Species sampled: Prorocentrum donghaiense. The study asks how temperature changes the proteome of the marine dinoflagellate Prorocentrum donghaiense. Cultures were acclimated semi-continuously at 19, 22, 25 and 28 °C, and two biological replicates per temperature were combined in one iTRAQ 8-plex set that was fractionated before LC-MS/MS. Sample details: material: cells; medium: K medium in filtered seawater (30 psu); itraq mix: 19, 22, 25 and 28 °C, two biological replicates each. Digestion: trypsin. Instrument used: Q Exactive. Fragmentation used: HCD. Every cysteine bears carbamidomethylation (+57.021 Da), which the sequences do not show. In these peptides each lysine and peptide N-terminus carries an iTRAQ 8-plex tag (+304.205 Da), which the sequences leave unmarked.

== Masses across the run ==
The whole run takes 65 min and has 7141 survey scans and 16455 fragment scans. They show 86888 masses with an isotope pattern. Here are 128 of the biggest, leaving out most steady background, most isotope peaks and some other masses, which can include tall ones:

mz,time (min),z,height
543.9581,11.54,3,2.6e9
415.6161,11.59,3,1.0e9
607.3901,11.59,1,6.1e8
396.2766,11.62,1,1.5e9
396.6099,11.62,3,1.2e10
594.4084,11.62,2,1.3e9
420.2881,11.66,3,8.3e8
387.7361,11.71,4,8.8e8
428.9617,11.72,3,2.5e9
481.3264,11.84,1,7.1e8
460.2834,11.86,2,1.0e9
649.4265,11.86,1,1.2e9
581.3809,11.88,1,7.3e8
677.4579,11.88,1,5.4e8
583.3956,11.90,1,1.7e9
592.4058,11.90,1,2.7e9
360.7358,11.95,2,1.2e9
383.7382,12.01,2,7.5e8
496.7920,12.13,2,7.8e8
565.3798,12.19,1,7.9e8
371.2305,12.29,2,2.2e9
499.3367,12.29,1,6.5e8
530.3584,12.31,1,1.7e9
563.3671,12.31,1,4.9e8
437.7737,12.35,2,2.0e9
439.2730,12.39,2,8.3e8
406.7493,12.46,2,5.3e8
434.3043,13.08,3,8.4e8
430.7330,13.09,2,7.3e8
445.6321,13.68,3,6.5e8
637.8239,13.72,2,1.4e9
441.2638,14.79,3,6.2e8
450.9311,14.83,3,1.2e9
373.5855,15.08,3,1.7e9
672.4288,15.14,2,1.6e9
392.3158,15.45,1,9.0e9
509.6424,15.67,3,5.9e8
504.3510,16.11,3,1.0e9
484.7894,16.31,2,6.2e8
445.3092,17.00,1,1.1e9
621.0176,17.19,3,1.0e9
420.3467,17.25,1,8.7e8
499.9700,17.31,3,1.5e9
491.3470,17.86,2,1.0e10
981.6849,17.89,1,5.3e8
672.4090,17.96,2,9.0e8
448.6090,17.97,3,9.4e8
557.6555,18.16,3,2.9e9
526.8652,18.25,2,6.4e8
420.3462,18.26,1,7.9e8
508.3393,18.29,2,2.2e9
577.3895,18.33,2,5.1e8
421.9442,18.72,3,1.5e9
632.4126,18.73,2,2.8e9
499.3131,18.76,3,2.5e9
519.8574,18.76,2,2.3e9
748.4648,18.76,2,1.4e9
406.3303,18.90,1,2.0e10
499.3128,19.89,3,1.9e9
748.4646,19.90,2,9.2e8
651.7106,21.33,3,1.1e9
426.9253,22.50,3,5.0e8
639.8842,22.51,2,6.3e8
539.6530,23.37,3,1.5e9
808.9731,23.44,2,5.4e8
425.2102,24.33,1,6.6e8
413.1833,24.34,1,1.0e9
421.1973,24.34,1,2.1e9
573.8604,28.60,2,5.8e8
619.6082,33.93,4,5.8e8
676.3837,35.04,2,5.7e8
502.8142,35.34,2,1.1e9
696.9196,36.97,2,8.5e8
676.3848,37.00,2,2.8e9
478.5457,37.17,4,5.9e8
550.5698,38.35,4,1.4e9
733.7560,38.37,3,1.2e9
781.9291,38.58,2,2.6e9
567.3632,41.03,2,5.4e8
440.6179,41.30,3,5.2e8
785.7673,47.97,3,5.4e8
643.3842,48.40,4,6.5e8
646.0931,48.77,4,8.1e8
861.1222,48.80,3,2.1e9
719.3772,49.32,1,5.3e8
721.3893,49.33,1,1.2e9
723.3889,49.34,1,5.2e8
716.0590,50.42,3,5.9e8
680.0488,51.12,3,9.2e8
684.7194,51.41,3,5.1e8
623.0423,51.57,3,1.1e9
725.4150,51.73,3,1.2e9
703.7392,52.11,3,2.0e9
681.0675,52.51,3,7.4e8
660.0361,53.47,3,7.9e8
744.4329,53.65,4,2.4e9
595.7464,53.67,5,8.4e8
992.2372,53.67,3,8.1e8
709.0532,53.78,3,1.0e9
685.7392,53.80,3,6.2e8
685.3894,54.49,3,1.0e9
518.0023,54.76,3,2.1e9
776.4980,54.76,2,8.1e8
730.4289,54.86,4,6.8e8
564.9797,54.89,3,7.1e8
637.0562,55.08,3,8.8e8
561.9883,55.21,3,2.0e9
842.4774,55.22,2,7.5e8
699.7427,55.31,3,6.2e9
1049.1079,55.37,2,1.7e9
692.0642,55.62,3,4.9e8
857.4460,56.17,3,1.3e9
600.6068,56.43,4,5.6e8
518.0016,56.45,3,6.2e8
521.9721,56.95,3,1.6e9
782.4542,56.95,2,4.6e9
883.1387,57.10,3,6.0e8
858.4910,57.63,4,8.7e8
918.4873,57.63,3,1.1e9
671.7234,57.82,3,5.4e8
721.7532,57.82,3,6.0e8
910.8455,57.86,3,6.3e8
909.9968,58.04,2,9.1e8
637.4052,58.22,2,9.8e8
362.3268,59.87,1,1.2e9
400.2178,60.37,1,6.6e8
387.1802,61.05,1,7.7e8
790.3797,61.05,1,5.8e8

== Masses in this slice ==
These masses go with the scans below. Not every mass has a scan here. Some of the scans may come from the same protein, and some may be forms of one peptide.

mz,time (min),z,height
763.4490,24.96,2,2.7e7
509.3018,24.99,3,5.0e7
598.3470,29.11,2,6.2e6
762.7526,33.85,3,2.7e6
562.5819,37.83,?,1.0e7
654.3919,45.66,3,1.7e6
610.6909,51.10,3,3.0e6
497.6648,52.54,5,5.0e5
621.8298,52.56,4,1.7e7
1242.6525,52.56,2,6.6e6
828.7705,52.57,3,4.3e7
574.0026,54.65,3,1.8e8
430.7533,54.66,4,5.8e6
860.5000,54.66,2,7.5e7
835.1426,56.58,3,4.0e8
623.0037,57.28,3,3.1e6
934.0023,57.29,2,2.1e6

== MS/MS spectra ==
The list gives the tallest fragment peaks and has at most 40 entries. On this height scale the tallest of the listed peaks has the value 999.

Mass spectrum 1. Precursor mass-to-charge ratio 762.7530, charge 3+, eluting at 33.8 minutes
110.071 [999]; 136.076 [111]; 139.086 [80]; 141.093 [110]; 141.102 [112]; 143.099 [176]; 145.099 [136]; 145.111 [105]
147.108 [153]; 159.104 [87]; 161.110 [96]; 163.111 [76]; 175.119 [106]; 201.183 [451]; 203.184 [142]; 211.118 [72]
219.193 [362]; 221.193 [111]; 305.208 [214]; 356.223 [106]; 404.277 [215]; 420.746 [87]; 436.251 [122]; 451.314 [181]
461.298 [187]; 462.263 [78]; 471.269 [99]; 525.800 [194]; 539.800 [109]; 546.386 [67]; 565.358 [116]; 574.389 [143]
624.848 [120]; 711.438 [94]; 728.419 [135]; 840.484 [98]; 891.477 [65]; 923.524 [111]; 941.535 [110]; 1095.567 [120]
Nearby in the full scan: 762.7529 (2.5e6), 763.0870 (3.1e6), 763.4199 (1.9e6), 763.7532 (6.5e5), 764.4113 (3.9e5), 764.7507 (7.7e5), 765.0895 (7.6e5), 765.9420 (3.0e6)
Proposed peptide: VGIHETHLGFYYNK - 99%
Marked peaks:
110.071 [999] (imm. H); 136.076 [111] (imm. Y); 139.086 [80] (unassigned); 141.093 [110] (unassigned); 141.102 [112] (unassigned); 143.099 [176] (unassigned); 145.099 [136] (unassigned); 145.111 [105] (unassigned)
147.108 [153] (unassigned); 159.104 [87] (unassigned); 161.110 [96] (unassigned); 163.111 [76] (unassigned); 175.119 [106] (unassigned); 201.183 [451] (unassigned); 203.184 [142] (unassigned); 211.118 [72] (unassigned)
219.193 [362] (unassigned); 221.193 [111] (unassigned); 305.208 [214] (whole tag); 356.223 [106] (b_4(2+)); 404.277 [215] (b_1); 420.746 [87] (b_5(2+)); 436.251 [122] (unassigned); 451.314 [181] (y_1)
461.298 [187] (b_2); 462.263 [78] (b_6-H2O(2+)); 471.269 [99] (b_6(2+)); 525.800 [194] (unassigned); 539.800 [109] (b_7(2+)); 546.386 [67] (a_3); 565.358 [116] (y_2); 574.389 [143] (b_3)
624.848 [120] (b_9(2+)); 711.438 [94] (b_4); 728.419 [135] (y_3); 840.484 [98] (b_5); 891.477 [65] (y_4); 923.524 [111] (b_6-H2O); 941.535 [110] (b_6); 1095.567 [120] (y_6)

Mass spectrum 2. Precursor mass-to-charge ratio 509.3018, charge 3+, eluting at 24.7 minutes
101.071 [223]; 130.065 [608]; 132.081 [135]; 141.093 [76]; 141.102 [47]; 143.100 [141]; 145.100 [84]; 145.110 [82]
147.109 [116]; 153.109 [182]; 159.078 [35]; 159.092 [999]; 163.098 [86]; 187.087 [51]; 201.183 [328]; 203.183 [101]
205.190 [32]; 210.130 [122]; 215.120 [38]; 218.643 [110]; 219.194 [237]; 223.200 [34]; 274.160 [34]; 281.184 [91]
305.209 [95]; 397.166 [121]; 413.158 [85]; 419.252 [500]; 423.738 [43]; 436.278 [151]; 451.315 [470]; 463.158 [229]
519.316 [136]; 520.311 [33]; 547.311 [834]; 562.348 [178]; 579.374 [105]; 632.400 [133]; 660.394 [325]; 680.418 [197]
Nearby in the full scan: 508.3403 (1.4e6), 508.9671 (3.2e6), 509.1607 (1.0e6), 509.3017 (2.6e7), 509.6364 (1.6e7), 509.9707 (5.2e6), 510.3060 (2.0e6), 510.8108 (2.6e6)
Proposed peptide: NQLWTQK - 99%
Marked peaks:
101.071 [223] (imm. Q); 130.065 [608] (unassigned); 132.081 [135] (unassigned); 141.093 [76] (unassigned); 141.102 [47] (unassigned); 143.100 [141] (unassigned); 145.100 [84] (unassigned); 145.110 [82] (unassigned)
147.109 [116] (unassigned); 153.109 [182] (unassigned); 159.078 [35] (unassigned); 159.092 [999] (imm. W); 163.098 [86] (unassigned); 187.087 [51] (unassigned); 201.183 [328] (unassigned); 203.183 [101] (unassigned)
205.190 [32] (unassigned); 210.130 [122] (unassigned); 215.120 [38] (unassigned); 218.643 [110] (unassigned); 219.194 [237] (unassigned); 223.200 [34] (unassigned); 274.160 [34] (unassigned); 281.184 [91] (unassigned)
305.209 [95] (whole tag); 397.166 [121] (unassigned); 413.158 [85] (unassigned); 419.252 [500] (b_1); 423.738 [43] (unassigned); 436.278 [151] (unassigned); 451.315 [470] (y_1); 463.158 [229] (unassigned)
519.316 [136] (a_2); 520.311 [33] (unassigned); 547.311 [834] (b_2); 562.348 [178] (y_2-NH3); 579.374 [105] (y_2); 632.400 [133] (a_3); 660.394 [325] (b_3); 680.418 [197] (y_3)

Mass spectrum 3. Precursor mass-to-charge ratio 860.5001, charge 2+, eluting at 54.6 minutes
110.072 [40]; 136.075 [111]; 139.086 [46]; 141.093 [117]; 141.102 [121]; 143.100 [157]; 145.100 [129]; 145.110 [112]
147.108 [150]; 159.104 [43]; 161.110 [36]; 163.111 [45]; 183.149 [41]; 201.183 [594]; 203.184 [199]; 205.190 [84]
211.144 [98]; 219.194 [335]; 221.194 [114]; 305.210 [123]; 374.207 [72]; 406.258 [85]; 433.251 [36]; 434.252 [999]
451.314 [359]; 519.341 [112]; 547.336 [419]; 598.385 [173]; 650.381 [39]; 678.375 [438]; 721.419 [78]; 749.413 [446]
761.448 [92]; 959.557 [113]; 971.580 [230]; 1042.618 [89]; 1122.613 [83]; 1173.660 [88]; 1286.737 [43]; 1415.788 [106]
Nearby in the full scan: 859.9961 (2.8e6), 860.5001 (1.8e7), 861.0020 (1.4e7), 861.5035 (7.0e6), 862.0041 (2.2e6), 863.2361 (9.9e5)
Proposed peptide: EIMAPLYFK - 99%
Marked peaks:
110.072 [40] (unassigned); 136.075 [111] (imm. Y); 139.086 [46] (unassigned); 141.093 [117] (unassigned); 141.102 [121] (unassigned); 143.100 [157] (unassigned); 145.100 [129] (unassigned); 145.110 [112] (unassigned)
147.108 [150] (unassigned); 159.104 [43] (unassigned); 161.110 [36] (unassigned); 163.111 [45] (unassigned); 183.149 [41] (internal PL-CO); 201.183 [594] (unassigned); 203.184 [199] (unassigned); 205.190 [84] (unassigned)
211.144 [98] (internal PL); 219.194 [335] (unassigned); 221.194 [114] (unassigned); 305.210 [123] (whole tag); 374.207 [72] (internal PLY); 406.258 [85] (a_1); 433.251 [36] (unassigned); 434.252 [999] (b_1)
451.314 [359] (y_1); 519.341 [112] (a_2); 547.336 [419] (b_2); 598.385 [173] (y_2); 650.381 [39] (a_3); 678.375 [438] (b_3); 721.419 [78] (a_4); 749.413 [446] (b_4)
761.448 [92] (y_3); 959.557 [113] (b_6); 971.580 [230] (y_5); 1042.618 [89] (y_6); 1122.613 [83] (b_7); 1173.660 [88] (y_7); 1286.737 [43] (y_8); 1415.788 [106] (unassigned)

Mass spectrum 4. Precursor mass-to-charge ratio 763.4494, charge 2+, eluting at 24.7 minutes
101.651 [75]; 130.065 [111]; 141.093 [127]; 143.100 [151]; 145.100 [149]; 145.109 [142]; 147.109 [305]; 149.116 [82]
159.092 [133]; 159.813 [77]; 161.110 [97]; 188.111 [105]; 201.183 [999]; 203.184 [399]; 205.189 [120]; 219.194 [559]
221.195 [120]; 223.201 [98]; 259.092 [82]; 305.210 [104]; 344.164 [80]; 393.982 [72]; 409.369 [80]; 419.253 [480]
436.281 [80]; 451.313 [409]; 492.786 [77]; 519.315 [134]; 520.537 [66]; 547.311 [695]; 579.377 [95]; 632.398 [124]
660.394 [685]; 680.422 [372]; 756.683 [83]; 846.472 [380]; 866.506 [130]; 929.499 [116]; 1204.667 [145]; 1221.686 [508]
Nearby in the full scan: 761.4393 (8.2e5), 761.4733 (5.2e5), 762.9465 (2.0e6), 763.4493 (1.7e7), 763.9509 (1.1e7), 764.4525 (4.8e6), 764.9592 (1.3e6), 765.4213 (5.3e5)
Same neutral mass as scan 2, in a different charge state and at about the same time. Recurring here: that scan's b_1, b_2, b_3, y_1, y_2 and y_3.
Proposed peptide: NQLWTQK - 98%
Marked peaks:
101.651 [75] (unassigned); 130.065 [111] (unassigned); 141.093 [127] (unassigned); 143.100 [151] (unassigned); 145.100 [149] (unassigned); 145.109 [142] (unassigned); 147.109 [305] (unassigned); 149.116 [82] (unassigned)
159.092 [133] (imm. W); 159.813 [77] (unassigned); 161.110 [97] (unassigned); 188.111 [105] (unassigned); 201.183 [999] (unassigned); 203.184 [399] (unassigned); 205.189 [120] (unassigned); 219.194 [559] (unassigned)
221.195 [120] (unassigned); 223.201 [98] (unassigned); 259.092 [82] (unassigned); 305.210 [104] (whole tag); 344.164 [80] (unassigned); 393.982 [72] (unassigned); 409.369 [80] (unassigned); 419.253 [480] (b_1)
436.281 [80] (unassigned); 451.313 [409] (y_1); 492.786 [77] (unassigned); 519.315 [134] (a_2); 520.537 [66] (unassigned); 547.311 [695] (b_2); 579.377 [95] (y_2); 632.398 [124] (a_3)
660.394 [685] (b_3); 680.422 [372] (y_3); 756.683 [83] (unassigned); 846.472 [380] (b_4); 866.506 [130] (y_4); 929.499 [116] (b_5-H2O); 1204.667 [145] (unassigned); 1221.686 [508] (unassigned)

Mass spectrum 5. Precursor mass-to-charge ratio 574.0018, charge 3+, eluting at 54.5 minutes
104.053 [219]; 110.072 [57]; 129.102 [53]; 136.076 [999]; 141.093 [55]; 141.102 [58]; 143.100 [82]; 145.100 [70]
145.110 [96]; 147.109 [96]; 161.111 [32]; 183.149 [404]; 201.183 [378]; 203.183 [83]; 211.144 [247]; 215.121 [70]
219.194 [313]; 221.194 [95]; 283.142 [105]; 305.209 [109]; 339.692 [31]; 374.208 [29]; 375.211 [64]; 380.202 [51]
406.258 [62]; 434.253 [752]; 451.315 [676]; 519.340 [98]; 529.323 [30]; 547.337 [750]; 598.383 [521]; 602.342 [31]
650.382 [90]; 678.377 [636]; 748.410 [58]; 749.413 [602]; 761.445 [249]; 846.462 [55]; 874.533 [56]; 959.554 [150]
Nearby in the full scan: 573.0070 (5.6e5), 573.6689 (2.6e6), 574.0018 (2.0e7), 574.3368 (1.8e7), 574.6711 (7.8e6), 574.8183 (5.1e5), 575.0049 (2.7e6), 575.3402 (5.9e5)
Same neutral mass as scan 3, in a different charge state and at about the same time. Shared peaks include scan 3's b_1, b_2, b_3, b_4, b_6, y_1, y_2 and y_3.
Proposed peptide: EIMAPLYFK - 99%
Marked peaks:
104.053 [219] (imm. M); 110.072 [57] (unassigned); 129.102 [53] (unassigned); 136.076 [999] (imm. Y); 141.093 [55] (unassigned); 141.102 [58] (unassigned); 143.100 [82] (unassigned); 145.100 [70] (unassigned)
145.110 [96] (unassigned); 147.109 [96] (unassigned); 161.111 [32] (unassigned); 183.149 [404] (internal PL-CO); 201.183 [378] (unassigned); 203.183 [83] (unassigned); 211.144 [247] (internal PL); 215.121 [70] (unassigned)
219.194 [313] (unassigned); 221.194 [95] (unassigned); 283.142 [105] (unassigned); 305.209 [109] (whole tag); 339.692 [31] (unassigned); 374.208 [29] (internal PLY); 375.211 [64] (unassigned); 380.202 [51] (unassigned)
406.258 [62] (a_1); 434.253 [752] (b_1); 451.315 [676] (y_1); 519.340 [98] (a_2); 529.323 [30] (b_2-H2O); 547.337 [750] (b_2); 598.383 [521] (y_2); 602.342 [31] (unassigned)
650.382 [90] (a_3); 678.377 [636] (b_3); 748.410 [58] (unassigned); 749.413 [602] (b_4); 761.445 [249] (y_3); 846.462 [55] (b_5); 874.533 [56] (y_4); 959.554 [150] (b_6)

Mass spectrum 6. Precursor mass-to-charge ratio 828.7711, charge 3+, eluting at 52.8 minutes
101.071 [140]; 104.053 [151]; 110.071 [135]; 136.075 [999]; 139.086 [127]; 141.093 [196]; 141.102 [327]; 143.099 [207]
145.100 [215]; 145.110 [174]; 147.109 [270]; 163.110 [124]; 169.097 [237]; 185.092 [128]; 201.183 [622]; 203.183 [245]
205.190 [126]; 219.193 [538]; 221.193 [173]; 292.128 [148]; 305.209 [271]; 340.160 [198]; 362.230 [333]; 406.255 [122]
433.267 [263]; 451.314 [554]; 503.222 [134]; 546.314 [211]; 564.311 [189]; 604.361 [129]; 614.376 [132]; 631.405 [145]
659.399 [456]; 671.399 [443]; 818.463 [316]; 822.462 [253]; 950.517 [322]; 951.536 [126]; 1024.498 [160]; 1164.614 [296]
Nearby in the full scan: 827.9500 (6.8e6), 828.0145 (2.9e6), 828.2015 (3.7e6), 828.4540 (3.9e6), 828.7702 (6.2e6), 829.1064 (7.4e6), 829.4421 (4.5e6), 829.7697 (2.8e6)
Proposed peptide: GPSLYQVDPAGNYFGYK - 99%
Marked peaks:
101.071 [140] (imm. Q); 104.053 [151] (unassigned); 110.071 [135] (unassigned); 136.075 [999] (imm. Y); 139.086 [127] (unassigned); 141.093 [196] (unassigned); 141.102 [327] (internal PA-CO); 143.099 [207] (unassigned)
145.100 [215] (unassigned); 145.110 [174] (unassigned); 147.109 [270] (unassigned); 163.110 [124] (unassigned); 169.097 [237] (internal PA); 185.092 [128] (internal PS); 201.183 [622] (unassigned); 203.183 [245] (unassigned)
205.190 [126] (unassigned); 219.193 [538] (unassigned); 221.193 [173] (unassigned); 292.128 [148] (internal YQ); 305.209 [271] (whole tag); 340.160 [198] (internal PAGN); 362.230 [333] (b_1); 406.255 [122] (unassigned)
433.267 [263] (unassigned); 451.314 [554] (y_1); 503.222 [134] (internal PAGNY); 546.314 [211] (b_3); 564.311 [189] (unassigned); 604.361 [129] (unassigned); 614.376 [132] (y_2); 631.405 [145] (a_4)
659.399 [456] (b_4); 671.399 [443] (y_3); 818.463 [316] (y_4); 822.462 [253] (b_5); 950.517 [322] (b_6); 951.536 [126] (unassigned); 1024.498 [160] (unassigned); 1164.614 [296] (b_8)

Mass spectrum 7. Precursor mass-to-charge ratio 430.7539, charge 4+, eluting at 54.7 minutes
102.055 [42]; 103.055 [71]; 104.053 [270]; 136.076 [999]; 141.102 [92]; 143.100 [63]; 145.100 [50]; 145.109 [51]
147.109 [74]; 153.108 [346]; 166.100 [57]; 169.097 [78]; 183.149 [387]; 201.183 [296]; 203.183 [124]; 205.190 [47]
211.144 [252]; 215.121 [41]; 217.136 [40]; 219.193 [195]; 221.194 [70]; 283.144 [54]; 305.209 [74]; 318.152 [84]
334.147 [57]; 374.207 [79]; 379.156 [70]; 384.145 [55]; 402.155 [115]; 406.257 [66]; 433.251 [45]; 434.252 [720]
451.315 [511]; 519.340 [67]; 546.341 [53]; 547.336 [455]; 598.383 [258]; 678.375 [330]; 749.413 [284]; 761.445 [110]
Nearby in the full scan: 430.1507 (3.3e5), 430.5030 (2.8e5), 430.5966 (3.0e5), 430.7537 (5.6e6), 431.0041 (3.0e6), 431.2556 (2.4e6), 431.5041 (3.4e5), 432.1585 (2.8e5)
Same neutral mass as scan 3, at another charge and at about the same time. Recurring here: that scan's b_1, b_2, b_3, b_4, y_1, y_2 and y_3.
Proposed peptide: EIMAPLYFK - 99%
Marked peaks:
102.055 [42] (imm. E); 103.055 [71] (unassigned); 104.053 [270] (imm. M); 136.076 [999] (imm. Y); 141.102 [92] (internal AP-CO); 143.100 [63] (unassigned); 145.100 [50] (unassigned); 145.109 [51] (unassigned)
147.109 [74] (unassigned); 153.108 [346] (unassigned); 166.100 [57] (unassigned); 169.097 [78] (internal AP); 183.149 [387] (internal PL-CO); 201.183 [296] (unassigned); 203.183 [124] (unassigned); 205.190 [47] (unassigned)
211.144 [252] (internal PL); 215.121 [41] (unassigned); 217.136 [40] (unassigned); 219.193 [195] (unassigned); 221.194 [70] (unassigned); 283.144 [54] (unassigned); 305.209 [74] (whole tag); 318.152 [84] (unassigned)
334.147 [57] (unassigned); 374.207 [79] (internal PLY); 379.156 [70] (unassigned); 384.145 [55] (unassigned); 402.155 [115] (unassigned); 406.257 [66] (a_1); 433.251 [45] (unassigned); 434.252 [720] (b_1)
451.315 [511] (y_1); 519.340 [67] (a_2); 546.341 [53] (unassigned); 547.336 [455] (b_2); 598.383 [258] (y_2); 678.375 [330] (b_3); 749.413 [284] (b_4); 761.445 [110] (y_3)

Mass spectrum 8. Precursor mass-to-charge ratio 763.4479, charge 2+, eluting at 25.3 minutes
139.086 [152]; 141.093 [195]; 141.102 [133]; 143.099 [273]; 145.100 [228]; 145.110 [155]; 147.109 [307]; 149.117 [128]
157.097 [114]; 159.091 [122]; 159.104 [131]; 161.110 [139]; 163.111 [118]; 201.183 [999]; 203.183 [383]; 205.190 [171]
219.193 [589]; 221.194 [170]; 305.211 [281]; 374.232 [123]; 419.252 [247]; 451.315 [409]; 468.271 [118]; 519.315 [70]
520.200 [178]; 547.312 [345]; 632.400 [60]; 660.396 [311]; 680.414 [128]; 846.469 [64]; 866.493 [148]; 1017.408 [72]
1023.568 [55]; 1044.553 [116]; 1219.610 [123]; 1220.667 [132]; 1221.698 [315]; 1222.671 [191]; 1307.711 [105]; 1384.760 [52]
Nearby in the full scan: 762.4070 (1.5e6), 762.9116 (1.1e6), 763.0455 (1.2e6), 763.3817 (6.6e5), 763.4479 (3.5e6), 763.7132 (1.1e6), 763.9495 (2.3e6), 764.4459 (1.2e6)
Same neutral mass as scan 2, at another charge. Shared peaks include that scan's b_1, b_2, b_3, y_1 and y_3.
Proposed peptide: NQLWTQK - 95%
Marked peaks:
139.086 [152] (unassigned); 141.093 [195] (unassigned); 141.102 [133] (unassigned); 143.099 [273] (unassigned); 145.100 [228] (unassigned); 145.110 [155] (unassigned); 147.109 [307] (unassigned); 149.117 [128] (unassigned)
157.097 [114] (unassigned); 159.091 [122] (imm. W); 159.104 [131] (unassigned); 161.110 [139] (unassigned); 163.111 [118] (unassigned); 201.183 [999] (unassigned); 203.183 [383] (unassigned); 205.190 [171] (unassigned)
219.193 [589] (unassigned); 221.194 [170] (unassigned); 305.211 [281] (whole tag); 374.232 [123] (unassigned); 419.252 [247] (b_1); 451.315 [409] (y_1); 468.271 [118] (unassigned); 519.315 [70] (a_2)
520.200 [178] (unassigned); 547.312 [345] (b_2); 632.400 [60] (a_3); 660.396 [311] (b_3); 680.414 [128] (y_3); 846.469 [64] (b_4); 866.493 [148] (y_4); 1017.408 [72] (unassigned)
1023.568 [55] (unassigned); 1044.553 [116] (unassigned); 1219.610 [123] (unassigned); 1220.667 [132] (unassigned); 1221.698 [315] (unassigned); 1222.671 [191] (unassigned); 1307.711 [105] (unassigned); 1384.760 [52] (unassigned)

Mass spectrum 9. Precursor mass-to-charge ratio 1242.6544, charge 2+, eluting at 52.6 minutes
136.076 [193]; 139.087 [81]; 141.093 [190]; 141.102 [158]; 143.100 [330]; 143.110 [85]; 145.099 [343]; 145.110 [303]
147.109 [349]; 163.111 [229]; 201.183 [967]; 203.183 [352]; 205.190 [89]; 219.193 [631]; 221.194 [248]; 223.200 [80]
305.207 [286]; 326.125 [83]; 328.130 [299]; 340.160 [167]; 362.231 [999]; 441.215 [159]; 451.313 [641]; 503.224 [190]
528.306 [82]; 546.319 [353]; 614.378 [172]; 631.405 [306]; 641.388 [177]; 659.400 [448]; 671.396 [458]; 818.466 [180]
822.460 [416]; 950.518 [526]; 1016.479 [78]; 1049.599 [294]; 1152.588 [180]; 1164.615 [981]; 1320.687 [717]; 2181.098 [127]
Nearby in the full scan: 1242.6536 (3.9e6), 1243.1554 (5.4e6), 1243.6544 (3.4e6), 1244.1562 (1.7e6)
Same neutral mass as scan 6, in a different charge state and at about the same time. Shared peaks include scan 6's b_4, b_5, b_6, b_8, y_1, y_2, y_3 and y_4.
Proposed peptide: GPSLYQVDPAGNYFGYK - 99%
Marked peaks:
136.076 [193] (imm. Y); 139.087 [81] (unassigned); 141.093 [190] (unassigned); 141.102 [158] (unassigned); 143.100 [330] (unassigned); 143.110 [85] (unassigned); 145.099 [343] (unassigned); 145.110 [303] (unassigned)
147.109 [349] (unassigned); 163.111 [229] (unassigned); 201.183 [967] (unassigned); 203.183 [352] (unassigned); 205.190 [89] (unassigned); 219.193 [631] (unassigned); 221.194 [248] (unassigned); 223.200 [80] (unassigned)
305.207 [286] (unassigned); 326.125 [83] (unassigned); 328.130 [299] (unassigned); 340.160 [167] (internal PAGN); 362.231 [999] (b_1); 441.215 [159] (unassigned); 451.313 [641] (y_1); 503.224 [190] (internal PAGNY)
528.306 [82] (b_3-H2O); 546.319 [353] (b_3); 614.378 [172] (y_2); 631.405 [306] (a_4); 641.388 [177] (b_4-H2O); 659.400 [448] (b_4); 671.396 [458] (y_3); 818.466 [180] (y_4)
822.460 [416] (b_5); 950.518 [526] (b_6); 1016.479 [78] (unassigned); 1049.599 [294] (b_7); 1152.588 [180] (y_7); 1164.615 [981] (b_8); 1320.687 [717] (y_9); 2181.098 [127] (unassigned)

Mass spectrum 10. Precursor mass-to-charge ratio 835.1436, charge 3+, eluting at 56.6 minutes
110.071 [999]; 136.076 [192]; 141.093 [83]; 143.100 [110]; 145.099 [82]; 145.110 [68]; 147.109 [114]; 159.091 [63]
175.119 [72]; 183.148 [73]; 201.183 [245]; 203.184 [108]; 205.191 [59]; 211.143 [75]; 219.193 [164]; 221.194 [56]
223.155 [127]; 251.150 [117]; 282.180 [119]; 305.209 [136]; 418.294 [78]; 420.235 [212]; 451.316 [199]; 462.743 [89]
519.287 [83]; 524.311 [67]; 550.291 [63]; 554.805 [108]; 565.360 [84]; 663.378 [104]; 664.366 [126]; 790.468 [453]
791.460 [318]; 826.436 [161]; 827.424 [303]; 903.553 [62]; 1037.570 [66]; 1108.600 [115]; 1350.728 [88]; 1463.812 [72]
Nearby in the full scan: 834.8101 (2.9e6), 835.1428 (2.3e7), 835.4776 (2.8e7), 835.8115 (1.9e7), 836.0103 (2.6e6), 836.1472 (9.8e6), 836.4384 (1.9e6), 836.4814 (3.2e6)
Proposed peptide: NMLYPLALELHIPQNK at M+1 - 65%; alternatively NMLYPLALELHIPQDK - 10%; alternatively anything else - 25%
More than one peptide fits the precursor and some of the fragments.
Marked peaks (top candidate):
110.071 [999] (imm. H); 136.076 [192] (imm. Y); 141.093 [83] (unassigned); 143.100 [110] (unassigned); 145.099 [82] (unassigned); 145.110 [68] (unassigned); 147.109 [114] (unassigned); 159.091 [63] (unassigned)
175.119 [72] (unassigned); 183.148 [73] (unassigned); 201.183 [245] (unassigned); 203.184 [108] (unassigned); 205.191 [59] (unassigned); 211.143 [75] (unassigned); 219.193 [164] (unassigned); 221.194 [56] (unassigned)
223.155 [127] (unassigned); 251.150 [117] (unassigned); 282.180 [119] (internal PLA); 305.209 [136] (whole tag); 418.294 [78] (unassigned); 420.235 [212] (unassigned); 451.316 [199] (y_1); 462.743 [89] (unassigned)
519.287 [83] (unassigned); 524.311 [67] (unassigned); 550.291 [63] (b_2); 554.805 [108] (unassigned); 565.360 [84] (y_2); 663.378 [104] (b_3); 664.366 [126] (unassigned); 790.468 [453] (y_4)
791.460 [318] (unassigned); 826.436 [161] (b_4); 827.424 [303] (unassigned); 903.553 [62] (y_5); 1037.570 [66] (unassigned); 1108.600 [115] (unassigned); 1350.728 [88] (unassigned); 1463.812 [72] (unassigned)

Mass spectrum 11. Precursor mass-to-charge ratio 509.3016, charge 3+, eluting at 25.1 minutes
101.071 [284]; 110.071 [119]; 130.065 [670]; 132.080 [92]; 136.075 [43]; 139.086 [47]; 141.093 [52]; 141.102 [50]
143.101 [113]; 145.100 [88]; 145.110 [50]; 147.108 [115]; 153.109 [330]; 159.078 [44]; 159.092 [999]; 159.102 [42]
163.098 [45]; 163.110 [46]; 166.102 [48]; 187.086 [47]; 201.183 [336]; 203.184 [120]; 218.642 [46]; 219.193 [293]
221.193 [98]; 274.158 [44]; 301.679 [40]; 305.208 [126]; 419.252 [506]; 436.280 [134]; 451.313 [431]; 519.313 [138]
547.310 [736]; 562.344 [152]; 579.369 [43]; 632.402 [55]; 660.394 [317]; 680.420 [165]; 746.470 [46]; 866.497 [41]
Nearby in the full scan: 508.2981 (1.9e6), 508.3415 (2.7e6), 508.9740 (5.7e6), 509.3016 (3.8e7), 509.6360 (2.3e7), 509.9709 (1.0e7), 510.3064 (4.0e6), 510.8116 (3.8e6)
The same precursor as scan 2 and at about the same time. Recurring here: scan 2's b_1, b_2, b_3, y_1, y_2 and y_3.
Proposed peptide: NQLWTQK - 99%
Marked peaks:
101.071 [284] (imm. Q); 110.071 [119] (unassigned); 130.065 [670] (unassigned); 132.080 [92] (unassigned); 136.075 [43] (unassigned); 139.086 [47] (unassigned); 141.093 [52] (unassigned); 141.102 [50] (unassigned)
143.101 [113] (unassigned); 145.100 [88] (unassigned); 145.110 [50] (unassigned); 147.108 [115] (unassigned); 153.109 [330] (unassigned); 159.078 [44] (unassigned); 159.092 [999] (imm. W); 159.102 [42] (unassigned)
163.098 [45] (unassigned); 163.110 [46] (unassigned); 166.102 [48] (unassigned); 187.086 [47] (unassigned); 201.183 [336] (unassigned); 203.184 [120] (unassigned); 218.642 [46] (unassigned); 219.193 [293] (unassigned)
221.193 [98] (unassigned); 274.158 [44] (unassigned); 301.679 [40] (unassigned); 305.208 [126] (whole tag); 419.252 [506] (b_1); 436.280 [134] (unassigned); 451.313 [431] (y_1); 519.313 [138] (a_2)
547.310 [736] (b_2); 562.344 [152] (y_2-NH3); 579.369 [43] (y_2); 632.402 [55] (a_3); 660.394 [317] (b_3); 680.420 [165] (y_3); 746.470 [46] (unassigned); 866.497 [41] (y_4)

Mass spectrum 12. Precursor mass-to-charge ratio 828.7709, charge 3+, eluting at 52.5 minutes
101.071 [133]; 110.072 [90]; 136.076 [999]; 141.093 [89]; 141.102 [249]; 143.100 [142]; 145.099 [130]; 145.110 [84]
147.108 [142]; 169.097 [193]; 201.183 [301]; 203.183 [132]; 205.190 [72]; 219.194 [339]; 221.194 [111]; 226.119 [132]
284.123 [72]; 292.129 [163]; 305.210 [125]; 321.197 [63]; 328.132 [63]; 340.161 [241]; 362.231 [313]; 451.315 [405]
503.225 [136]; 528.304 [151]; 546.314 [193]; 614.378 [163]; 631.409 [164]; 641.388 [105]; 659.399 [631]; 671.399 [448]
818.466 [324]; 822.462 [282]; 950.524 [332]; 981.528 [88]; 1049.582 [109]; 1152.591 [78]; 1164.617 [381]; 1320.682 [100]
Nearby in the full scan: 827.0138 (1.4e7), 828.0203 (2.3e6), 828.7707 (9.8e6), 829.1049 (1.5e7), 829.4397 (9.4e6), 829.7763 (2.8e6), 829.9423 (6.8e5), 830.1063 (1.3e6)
Same precursor as scan 6 and at about the same time. Recurring here: scan 6's b_4, b_5, b_6, b_8, y_1, y_2, y_3 and y_4.
Proposed peptide: GPSLYQVDPAGNYFGYK - 99%
Marked peaks:
101.071 [133] (imm. Q); 110.072 [90] (unassigned); 136.076 [999] (imm. Y); 141.093 [89] (unassigned); 141.102 [249] (internal PA-CO); 143.100 [142] (unassigned); 145.099 [130] (unassigned); 145.110 [84] (unassigned)
147.108 [142] (unassigned); 169.097 [193] (internal PA); 201.183 [301] (unassigned); 203.183 [132] (unassigned); 205.190 [72] (unassigned); 219.194 [339] (unassigned); 221.194 [111] (unassigned); 226.119 [132] (internal PAG)
284.123 [72] (internal DPA); 292.129 [163] (internal YQ); 305.210 [125] (whole tag); 321.197 [63] (unassigned); 328.132 [63] (unassigned); 340.161 [241] (internal PAGN); 362.231 [313] (b_1); 451.315 [405] (y_1)
503.225 [136] (internal PAGNY); 528.304 [151] (b_3-H2O); 546.314 [193] (b_3); 614.378 [163] (y_2); 631.409 [164] (a_4); 641.388 [105] (b_4-H2O); 659.399 [631] (b_4); 671.399 [448] (y_3)
818.466 [324] (y_4); 822.462 [282] (b_5); 950.524 [332] (b_6); 981.528 [88] (y_5); 1049.582 [109] (b_7); 1152.591 [78] (y_7); 1164.617 [381] (b_8); 1320.682 [100] (y_9)

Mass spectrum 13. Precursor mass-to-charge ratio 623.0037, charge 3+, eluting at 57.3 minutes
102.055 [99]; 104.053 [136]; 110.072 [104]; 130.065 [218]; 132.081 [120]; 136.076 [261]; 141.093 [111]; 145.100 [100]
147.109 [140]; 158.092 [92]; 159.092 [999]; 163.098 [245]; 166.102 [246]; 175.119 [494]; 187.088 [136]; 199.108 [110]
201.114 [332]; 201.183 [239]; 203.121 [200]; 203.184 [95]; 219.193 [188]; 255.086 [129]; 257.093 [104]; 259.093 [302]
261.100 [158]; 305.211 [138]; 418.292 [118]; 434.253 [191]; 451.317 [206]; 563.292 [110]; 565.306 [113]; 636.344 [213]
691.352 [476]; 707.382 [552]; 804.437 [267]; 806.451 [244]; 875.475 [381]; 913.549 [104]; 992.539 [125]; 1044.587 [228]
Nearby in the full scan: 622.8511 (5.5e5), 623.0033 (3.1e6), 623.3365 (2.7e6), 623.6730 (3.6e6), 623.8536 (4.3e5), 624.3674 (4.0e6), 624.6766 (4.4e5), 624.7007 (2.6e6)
Proposed peptide: EEAGLAWVAANYLR - 99%
Marked peaks:
102.055 [99] (imm. E); 104.053 [136] (unassigned); 110.072 [104] (unassigned); 130.065 [218] (unassigned); 132.081 [120] (unassigned); 136.076 [261] (imm. Y); 141.093 [111] (unassigned); 145.100 [100] (unassigned)
147.109 [140] (unassigned); 158.092 [92] (y_1-NH3); 159.092 [999] (imm. W); 163.098 [245] (unassigned); 166.102 [246] (unassigned); 175.119 [494] (y_1); 187.088 [136] (unassigned); 199.108 [110] (unassigned)
201.114 [332] (unassigned); 201.183 [239] (unassigned); 203.121 [200] (unassigned); 203.184 [95] (unassigned); 219.193 [188] (unassigned); 255.086 [129] (unassigned); 257.093 [104] (unassigned); 259.093 [302] (unassigned)
261.100 [158] (unassigned); 305.211 [138] (whole tag); 418.292 [118] (unassigned); 434.253 [191] (b_1); 451.317 [206] (unassigned); 563.292 [110] (b_2); 565.306 [113] (y_4); 636.344 [213] (y_5)
691.352 [476] (b_4); 707.382 [552] (y_6); 804.437 [267] (b_5); 806.451 [244] (y_7); 875.475 [381] (b_6); 913.549 [104] (unassigned); 992.539 [125] (y_8); 1044.587 [228] (unassigned)

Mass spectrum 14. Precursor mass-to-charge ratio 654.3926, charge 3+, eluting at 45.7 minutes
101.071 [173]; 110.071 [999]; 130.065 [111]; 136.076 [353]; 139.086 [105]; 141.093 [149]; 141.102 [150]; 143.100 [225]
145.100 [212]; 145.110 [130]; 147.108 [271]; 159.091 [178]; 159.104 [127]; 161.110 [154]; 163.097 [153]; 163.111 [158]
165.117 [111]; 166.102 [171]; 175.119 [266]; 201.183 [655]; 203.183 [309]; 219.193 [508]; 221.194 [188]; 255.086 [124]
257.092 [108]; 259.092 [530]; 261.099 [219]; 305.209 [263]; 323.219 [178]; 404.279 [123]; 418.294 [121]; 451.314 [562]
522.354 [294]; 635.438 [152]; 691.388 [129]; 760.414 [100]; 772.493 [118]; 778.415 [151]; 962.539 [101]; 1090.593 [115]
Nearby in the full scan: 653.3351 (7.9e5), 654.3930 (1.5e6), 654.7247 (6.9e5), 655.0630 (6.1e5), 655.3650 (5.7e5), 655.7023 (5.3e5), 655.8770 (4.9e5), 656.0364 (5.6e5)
Proposed peptide: SALDSLAQVHLAK - 99%
Marked peaks:
101.071 [173] (imm. Q); 110.071 [999] (imm. H); 130.065 [111] (unassigned); 136.076 [353] (unassigned); 139.086 [105] (unassigned); 141.093 [149] (unassigned); 141.102 [150] (unassigned); 143.100 [225] (unassigned)
145.100 [212] (unassigned); 145.110 [130] (unassigned); 147.108 [271] (unassigned); 159.091 [178] (unassigned); 159.104 [127] (unassigned); 161.110 [154] (unassigned); 163.097 [153] (unassigned); 163.111 [158] (unassigned)
165.117 [111] (unassigned); 166.102 [171] (unassigned); 175.119 [266] (unassigned); 201.183 [655] (unassigned); 203.183 [309] (unassigned); 219.193 [508] (unassigned); 221.194 [188] (unassigned); 255.086 [124] (unassigned)
257.092 [108] (unassigned); 259.092 [530] (unassigned); 261.099 [219] (unassigned); 305.209 [263] (whole tag); 323.219 [178] (unassigned); 404.279 [123] (unassigned); 418.294 [121] (unassigned); 451.314 [562] (y_1)
522.354 [294] (y_2); 635.438 [152] (y_3); 691.388 [129] (b_4); 760.414 [100] (b_5-H2O); 772.493 [118] (y_4); 778.415 [151] (b_5); 962.539 [101] (b_7); 1090.593 [115] (b_8)

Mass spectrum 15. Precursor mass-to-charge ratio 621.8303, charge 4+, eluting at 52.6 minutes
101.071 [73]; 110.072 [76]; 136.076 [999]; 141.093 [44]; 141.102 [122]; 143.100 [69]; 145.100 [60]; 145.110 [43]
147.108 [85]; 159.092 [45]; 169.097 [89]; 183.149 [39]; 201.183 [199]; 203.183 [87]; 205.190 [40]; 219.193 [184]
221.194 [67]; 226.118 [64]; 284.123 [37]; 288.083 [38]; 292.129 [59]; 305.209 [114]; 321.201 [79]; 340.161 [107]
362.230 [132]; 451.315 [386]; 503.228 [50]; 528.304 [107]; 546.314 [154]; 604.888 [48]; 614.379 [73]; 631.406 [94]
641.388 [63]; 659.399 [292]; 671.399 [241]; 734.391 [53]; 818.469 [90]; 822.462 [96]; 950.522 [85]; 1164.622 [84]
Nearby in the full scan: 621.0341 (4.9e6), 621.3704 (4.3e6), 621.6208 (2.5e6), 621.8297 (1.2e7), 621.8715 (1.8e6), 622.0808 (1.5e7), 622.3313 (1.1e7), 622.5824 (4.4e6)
The same neutral mass as scan 6, in a different charge state and at about the same time. Shared peaks include that scan's b_4, b_5, b_6, b_8, y_1, y_2, y_3 and y_4.
Proposed peptide: GPSLYQVDPAGNYFGYK - 99%
Marked peaks:
101.071 [73] (imm. Q); 110.072 [76] (unassigned); 136.076 [999] (imm. Y); 141.093 [44] (unassigned); 141.102 [122] (internal PA-CO); 143.100 [69] (unassigned); 145.100 [60] (unassigned); 145.110 [43] (unassigned)
147.108 [85] (unassigned); 159.092 [45] (unassigned); 169.097 [89] (internal PA); 183.149 [39] (unassigned); 201.183 [199] (unassigned); 203.183 [87] (unassigned); 205.190 [40] (unassigned); 219.193 [184] (unassigned)
221.194 [67] (unassigned); 226.118 [64] (internal PAG); 284.123 [37] (internal DPA); 288.083 [38] (unassigned); 292.129 [59] (internal YQ); 305.209 [114] (whole tag); 321.201 [79] (unassigned); 340.161 [107] (internal PAGN)
362.230 [132] (b_1); 451.315 [386] (y_1); 503.228 [50] (unassigned); 528.304 [107] (b_3-H2O); 546.314 [154] (b_3); 604.888 [48] (unassigned); 614.379 [73] (y_2); 631.406 [94] (a_4)
641.388 [63] (b_4-H2O); 659.399 [292] (b_4); 671.399 [241] (y_3); 734.391 [53] (unassigned); 818.469 [90] (y_4); 822.462 [96] (b_5); 950.522 [85] (b_6); 1164.622 [84] (b_8)

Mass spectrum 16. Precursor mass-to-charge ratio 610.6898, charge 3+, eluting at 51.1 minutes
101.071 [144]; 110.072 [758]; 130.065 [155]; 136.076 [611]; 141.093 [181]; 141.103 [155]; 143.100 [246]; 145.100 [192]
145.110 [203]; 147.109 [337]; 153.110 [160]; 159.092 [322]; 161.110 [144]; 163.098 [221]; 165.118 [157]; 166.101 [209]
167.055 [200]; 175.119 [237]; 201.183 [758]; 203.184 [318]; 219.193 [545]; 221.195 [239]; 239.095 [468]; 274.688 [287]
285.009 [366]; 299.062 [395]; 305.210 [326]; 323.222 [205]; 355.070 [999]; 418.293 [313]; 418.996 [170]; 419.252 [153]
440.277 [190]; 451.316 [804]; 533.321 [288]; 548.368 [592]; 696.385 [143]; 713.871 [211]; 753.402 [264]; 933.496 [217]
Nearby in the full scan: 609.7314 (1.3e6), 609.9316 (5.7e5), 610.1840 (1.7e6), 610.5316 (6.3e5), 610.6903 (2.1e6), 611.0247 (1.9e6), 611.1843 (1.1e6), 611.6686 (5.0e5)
Proposed peptide: LDYGPTIFAPK - 85%; alternatively anything else - 15%
Marked peaks:
101.071 [144] (unassigned); 110.072 [758] (unassigned); 130.065 [155] (unassigned); 136.076 [611] (imm. Y); 141.093 [181] (unassigned); 141.103 [155] (unassigned); 143.100 [246] (unassigned); 145.100 [192] (unassigned)
145.110 [203] (unassigned); 147.109 [337] (unassigned); 153.110 [160] (unassigned); 159.092 [322] (unassigned); 161.110 [144] (unassigned); 163.098 [221] (unassigned); 165.118 [157] (unassigned); 166.101 [209] (unassigned)
167.055 [200] (unassigned); 175.119 [237] (unassigned); 201.183 [758] (unassigned); 203.184 [318] (unassigned); 219.193 [545] (unassigned); 221.195 [239] (unassigned); 239.095 [468] (unassigned); 274.688 [287] (y_2(2+))
285.009 [366] (unassigned); 299.062 [395] (unassigned); 305.210 [326] (whole tag); 323.222 [205] (unassigned); 355.070 [999] (unassigned); 418.293 [313] (b_1); 418.996 [170] (unassigned); 419.252 [153] (unassigned)
440.277 [190] (y_5(2+)); 451.316 [804] (y_1); 533.321 [288] (b_2); 548.368 [592] (y_2); 696.385 [143] (b_3); 713.871 [211] (unassigned); 753.402 [264] (b_4); 933.496 [217] (b_6-H2O)

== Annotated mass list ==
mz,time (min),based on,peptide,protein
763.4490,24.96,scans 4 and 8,NQLWTQK,Proteasome subunit alpha type (A0ABN9Y4F4)
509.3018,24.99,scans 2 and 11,NQLWTQK,Proteasome subunit alpha type (A0ABN9Y4F4)
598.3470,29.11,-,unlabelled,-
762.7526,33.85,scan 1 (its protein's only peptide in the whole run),VGIHETHLGFYYNK,Uncharacterized protein (A0ABN9PJQ4) (rests on one peptide)
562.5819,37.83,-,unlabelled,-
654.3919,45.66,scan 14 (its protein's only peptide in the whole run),SALDSLAQVHLAK,Uncharacterized protein (A0ABN9SV40) (rests on one peptide)
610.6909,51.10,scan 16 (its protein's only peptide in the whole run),LDYGPTIFAPK,CobW C-terminal domain-containing protein (A0ABN9SRC4) (rests on one peptide)
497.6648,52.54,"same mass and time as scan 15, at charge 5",GPSLYQVDPAGNYFGYK,Proteasome subunit alpha type (A0ABN9Y4F4)
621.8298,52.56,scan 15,GPSLYQVDPAGNYFGYK,Proteasome subunit alpha type (A0ABN9Y4F4)
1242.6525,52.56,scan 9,GPSLYQVDPAGNYFGYK,Proteasome subunit alpha type (A0ABN9Y4F4)
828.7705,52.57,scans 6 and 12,GPSLYQVDPAGNYFGYK,Proteasome subunit alpha type (A0ABN9Y4F4)
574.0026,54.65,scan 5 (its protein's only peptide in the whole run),EIMAPLYFK,Acetohydroxy-acid reductoisomerase (A0ABN9WGG9) (rests on one peptide)
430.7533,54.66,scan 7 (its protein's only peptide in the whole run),EIMAPLYFK,Acetohydroxy-acid reductoisomerase (A0ABN9WGG9) (rests on one peptide)
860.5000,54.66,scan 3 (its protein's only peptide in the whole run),EIMAPLYFK,Acetohydroxy-acid reductoisomerase (A0ABN9WGG9) (rests on one peptide)
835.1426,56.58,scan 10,NMLYPLALELHIPQNK at M+1 (uncertain),-
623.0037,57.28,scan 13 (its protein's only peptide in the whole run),EEAGLAWVAANYLR,Apyrase (A0ABN9SK33) (rests on one peptide)
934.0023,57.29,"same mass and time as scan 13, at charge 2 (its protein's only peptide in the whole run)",EEAGLAWVAANYLR,Apyrase (A0ABN9SK33) (rests on one peptide)

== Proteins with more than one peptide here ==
- Scans 2, 4, 6, 8, 9, 11, 12 and 15: 2 peptides of Proteasome subunit alpha type (PCOR1329_LOCUS82434, A0ABN9Y4F4, Prorocentrum cordatum). These scans cover residues 86-92 and 112-128 of its 211 residues.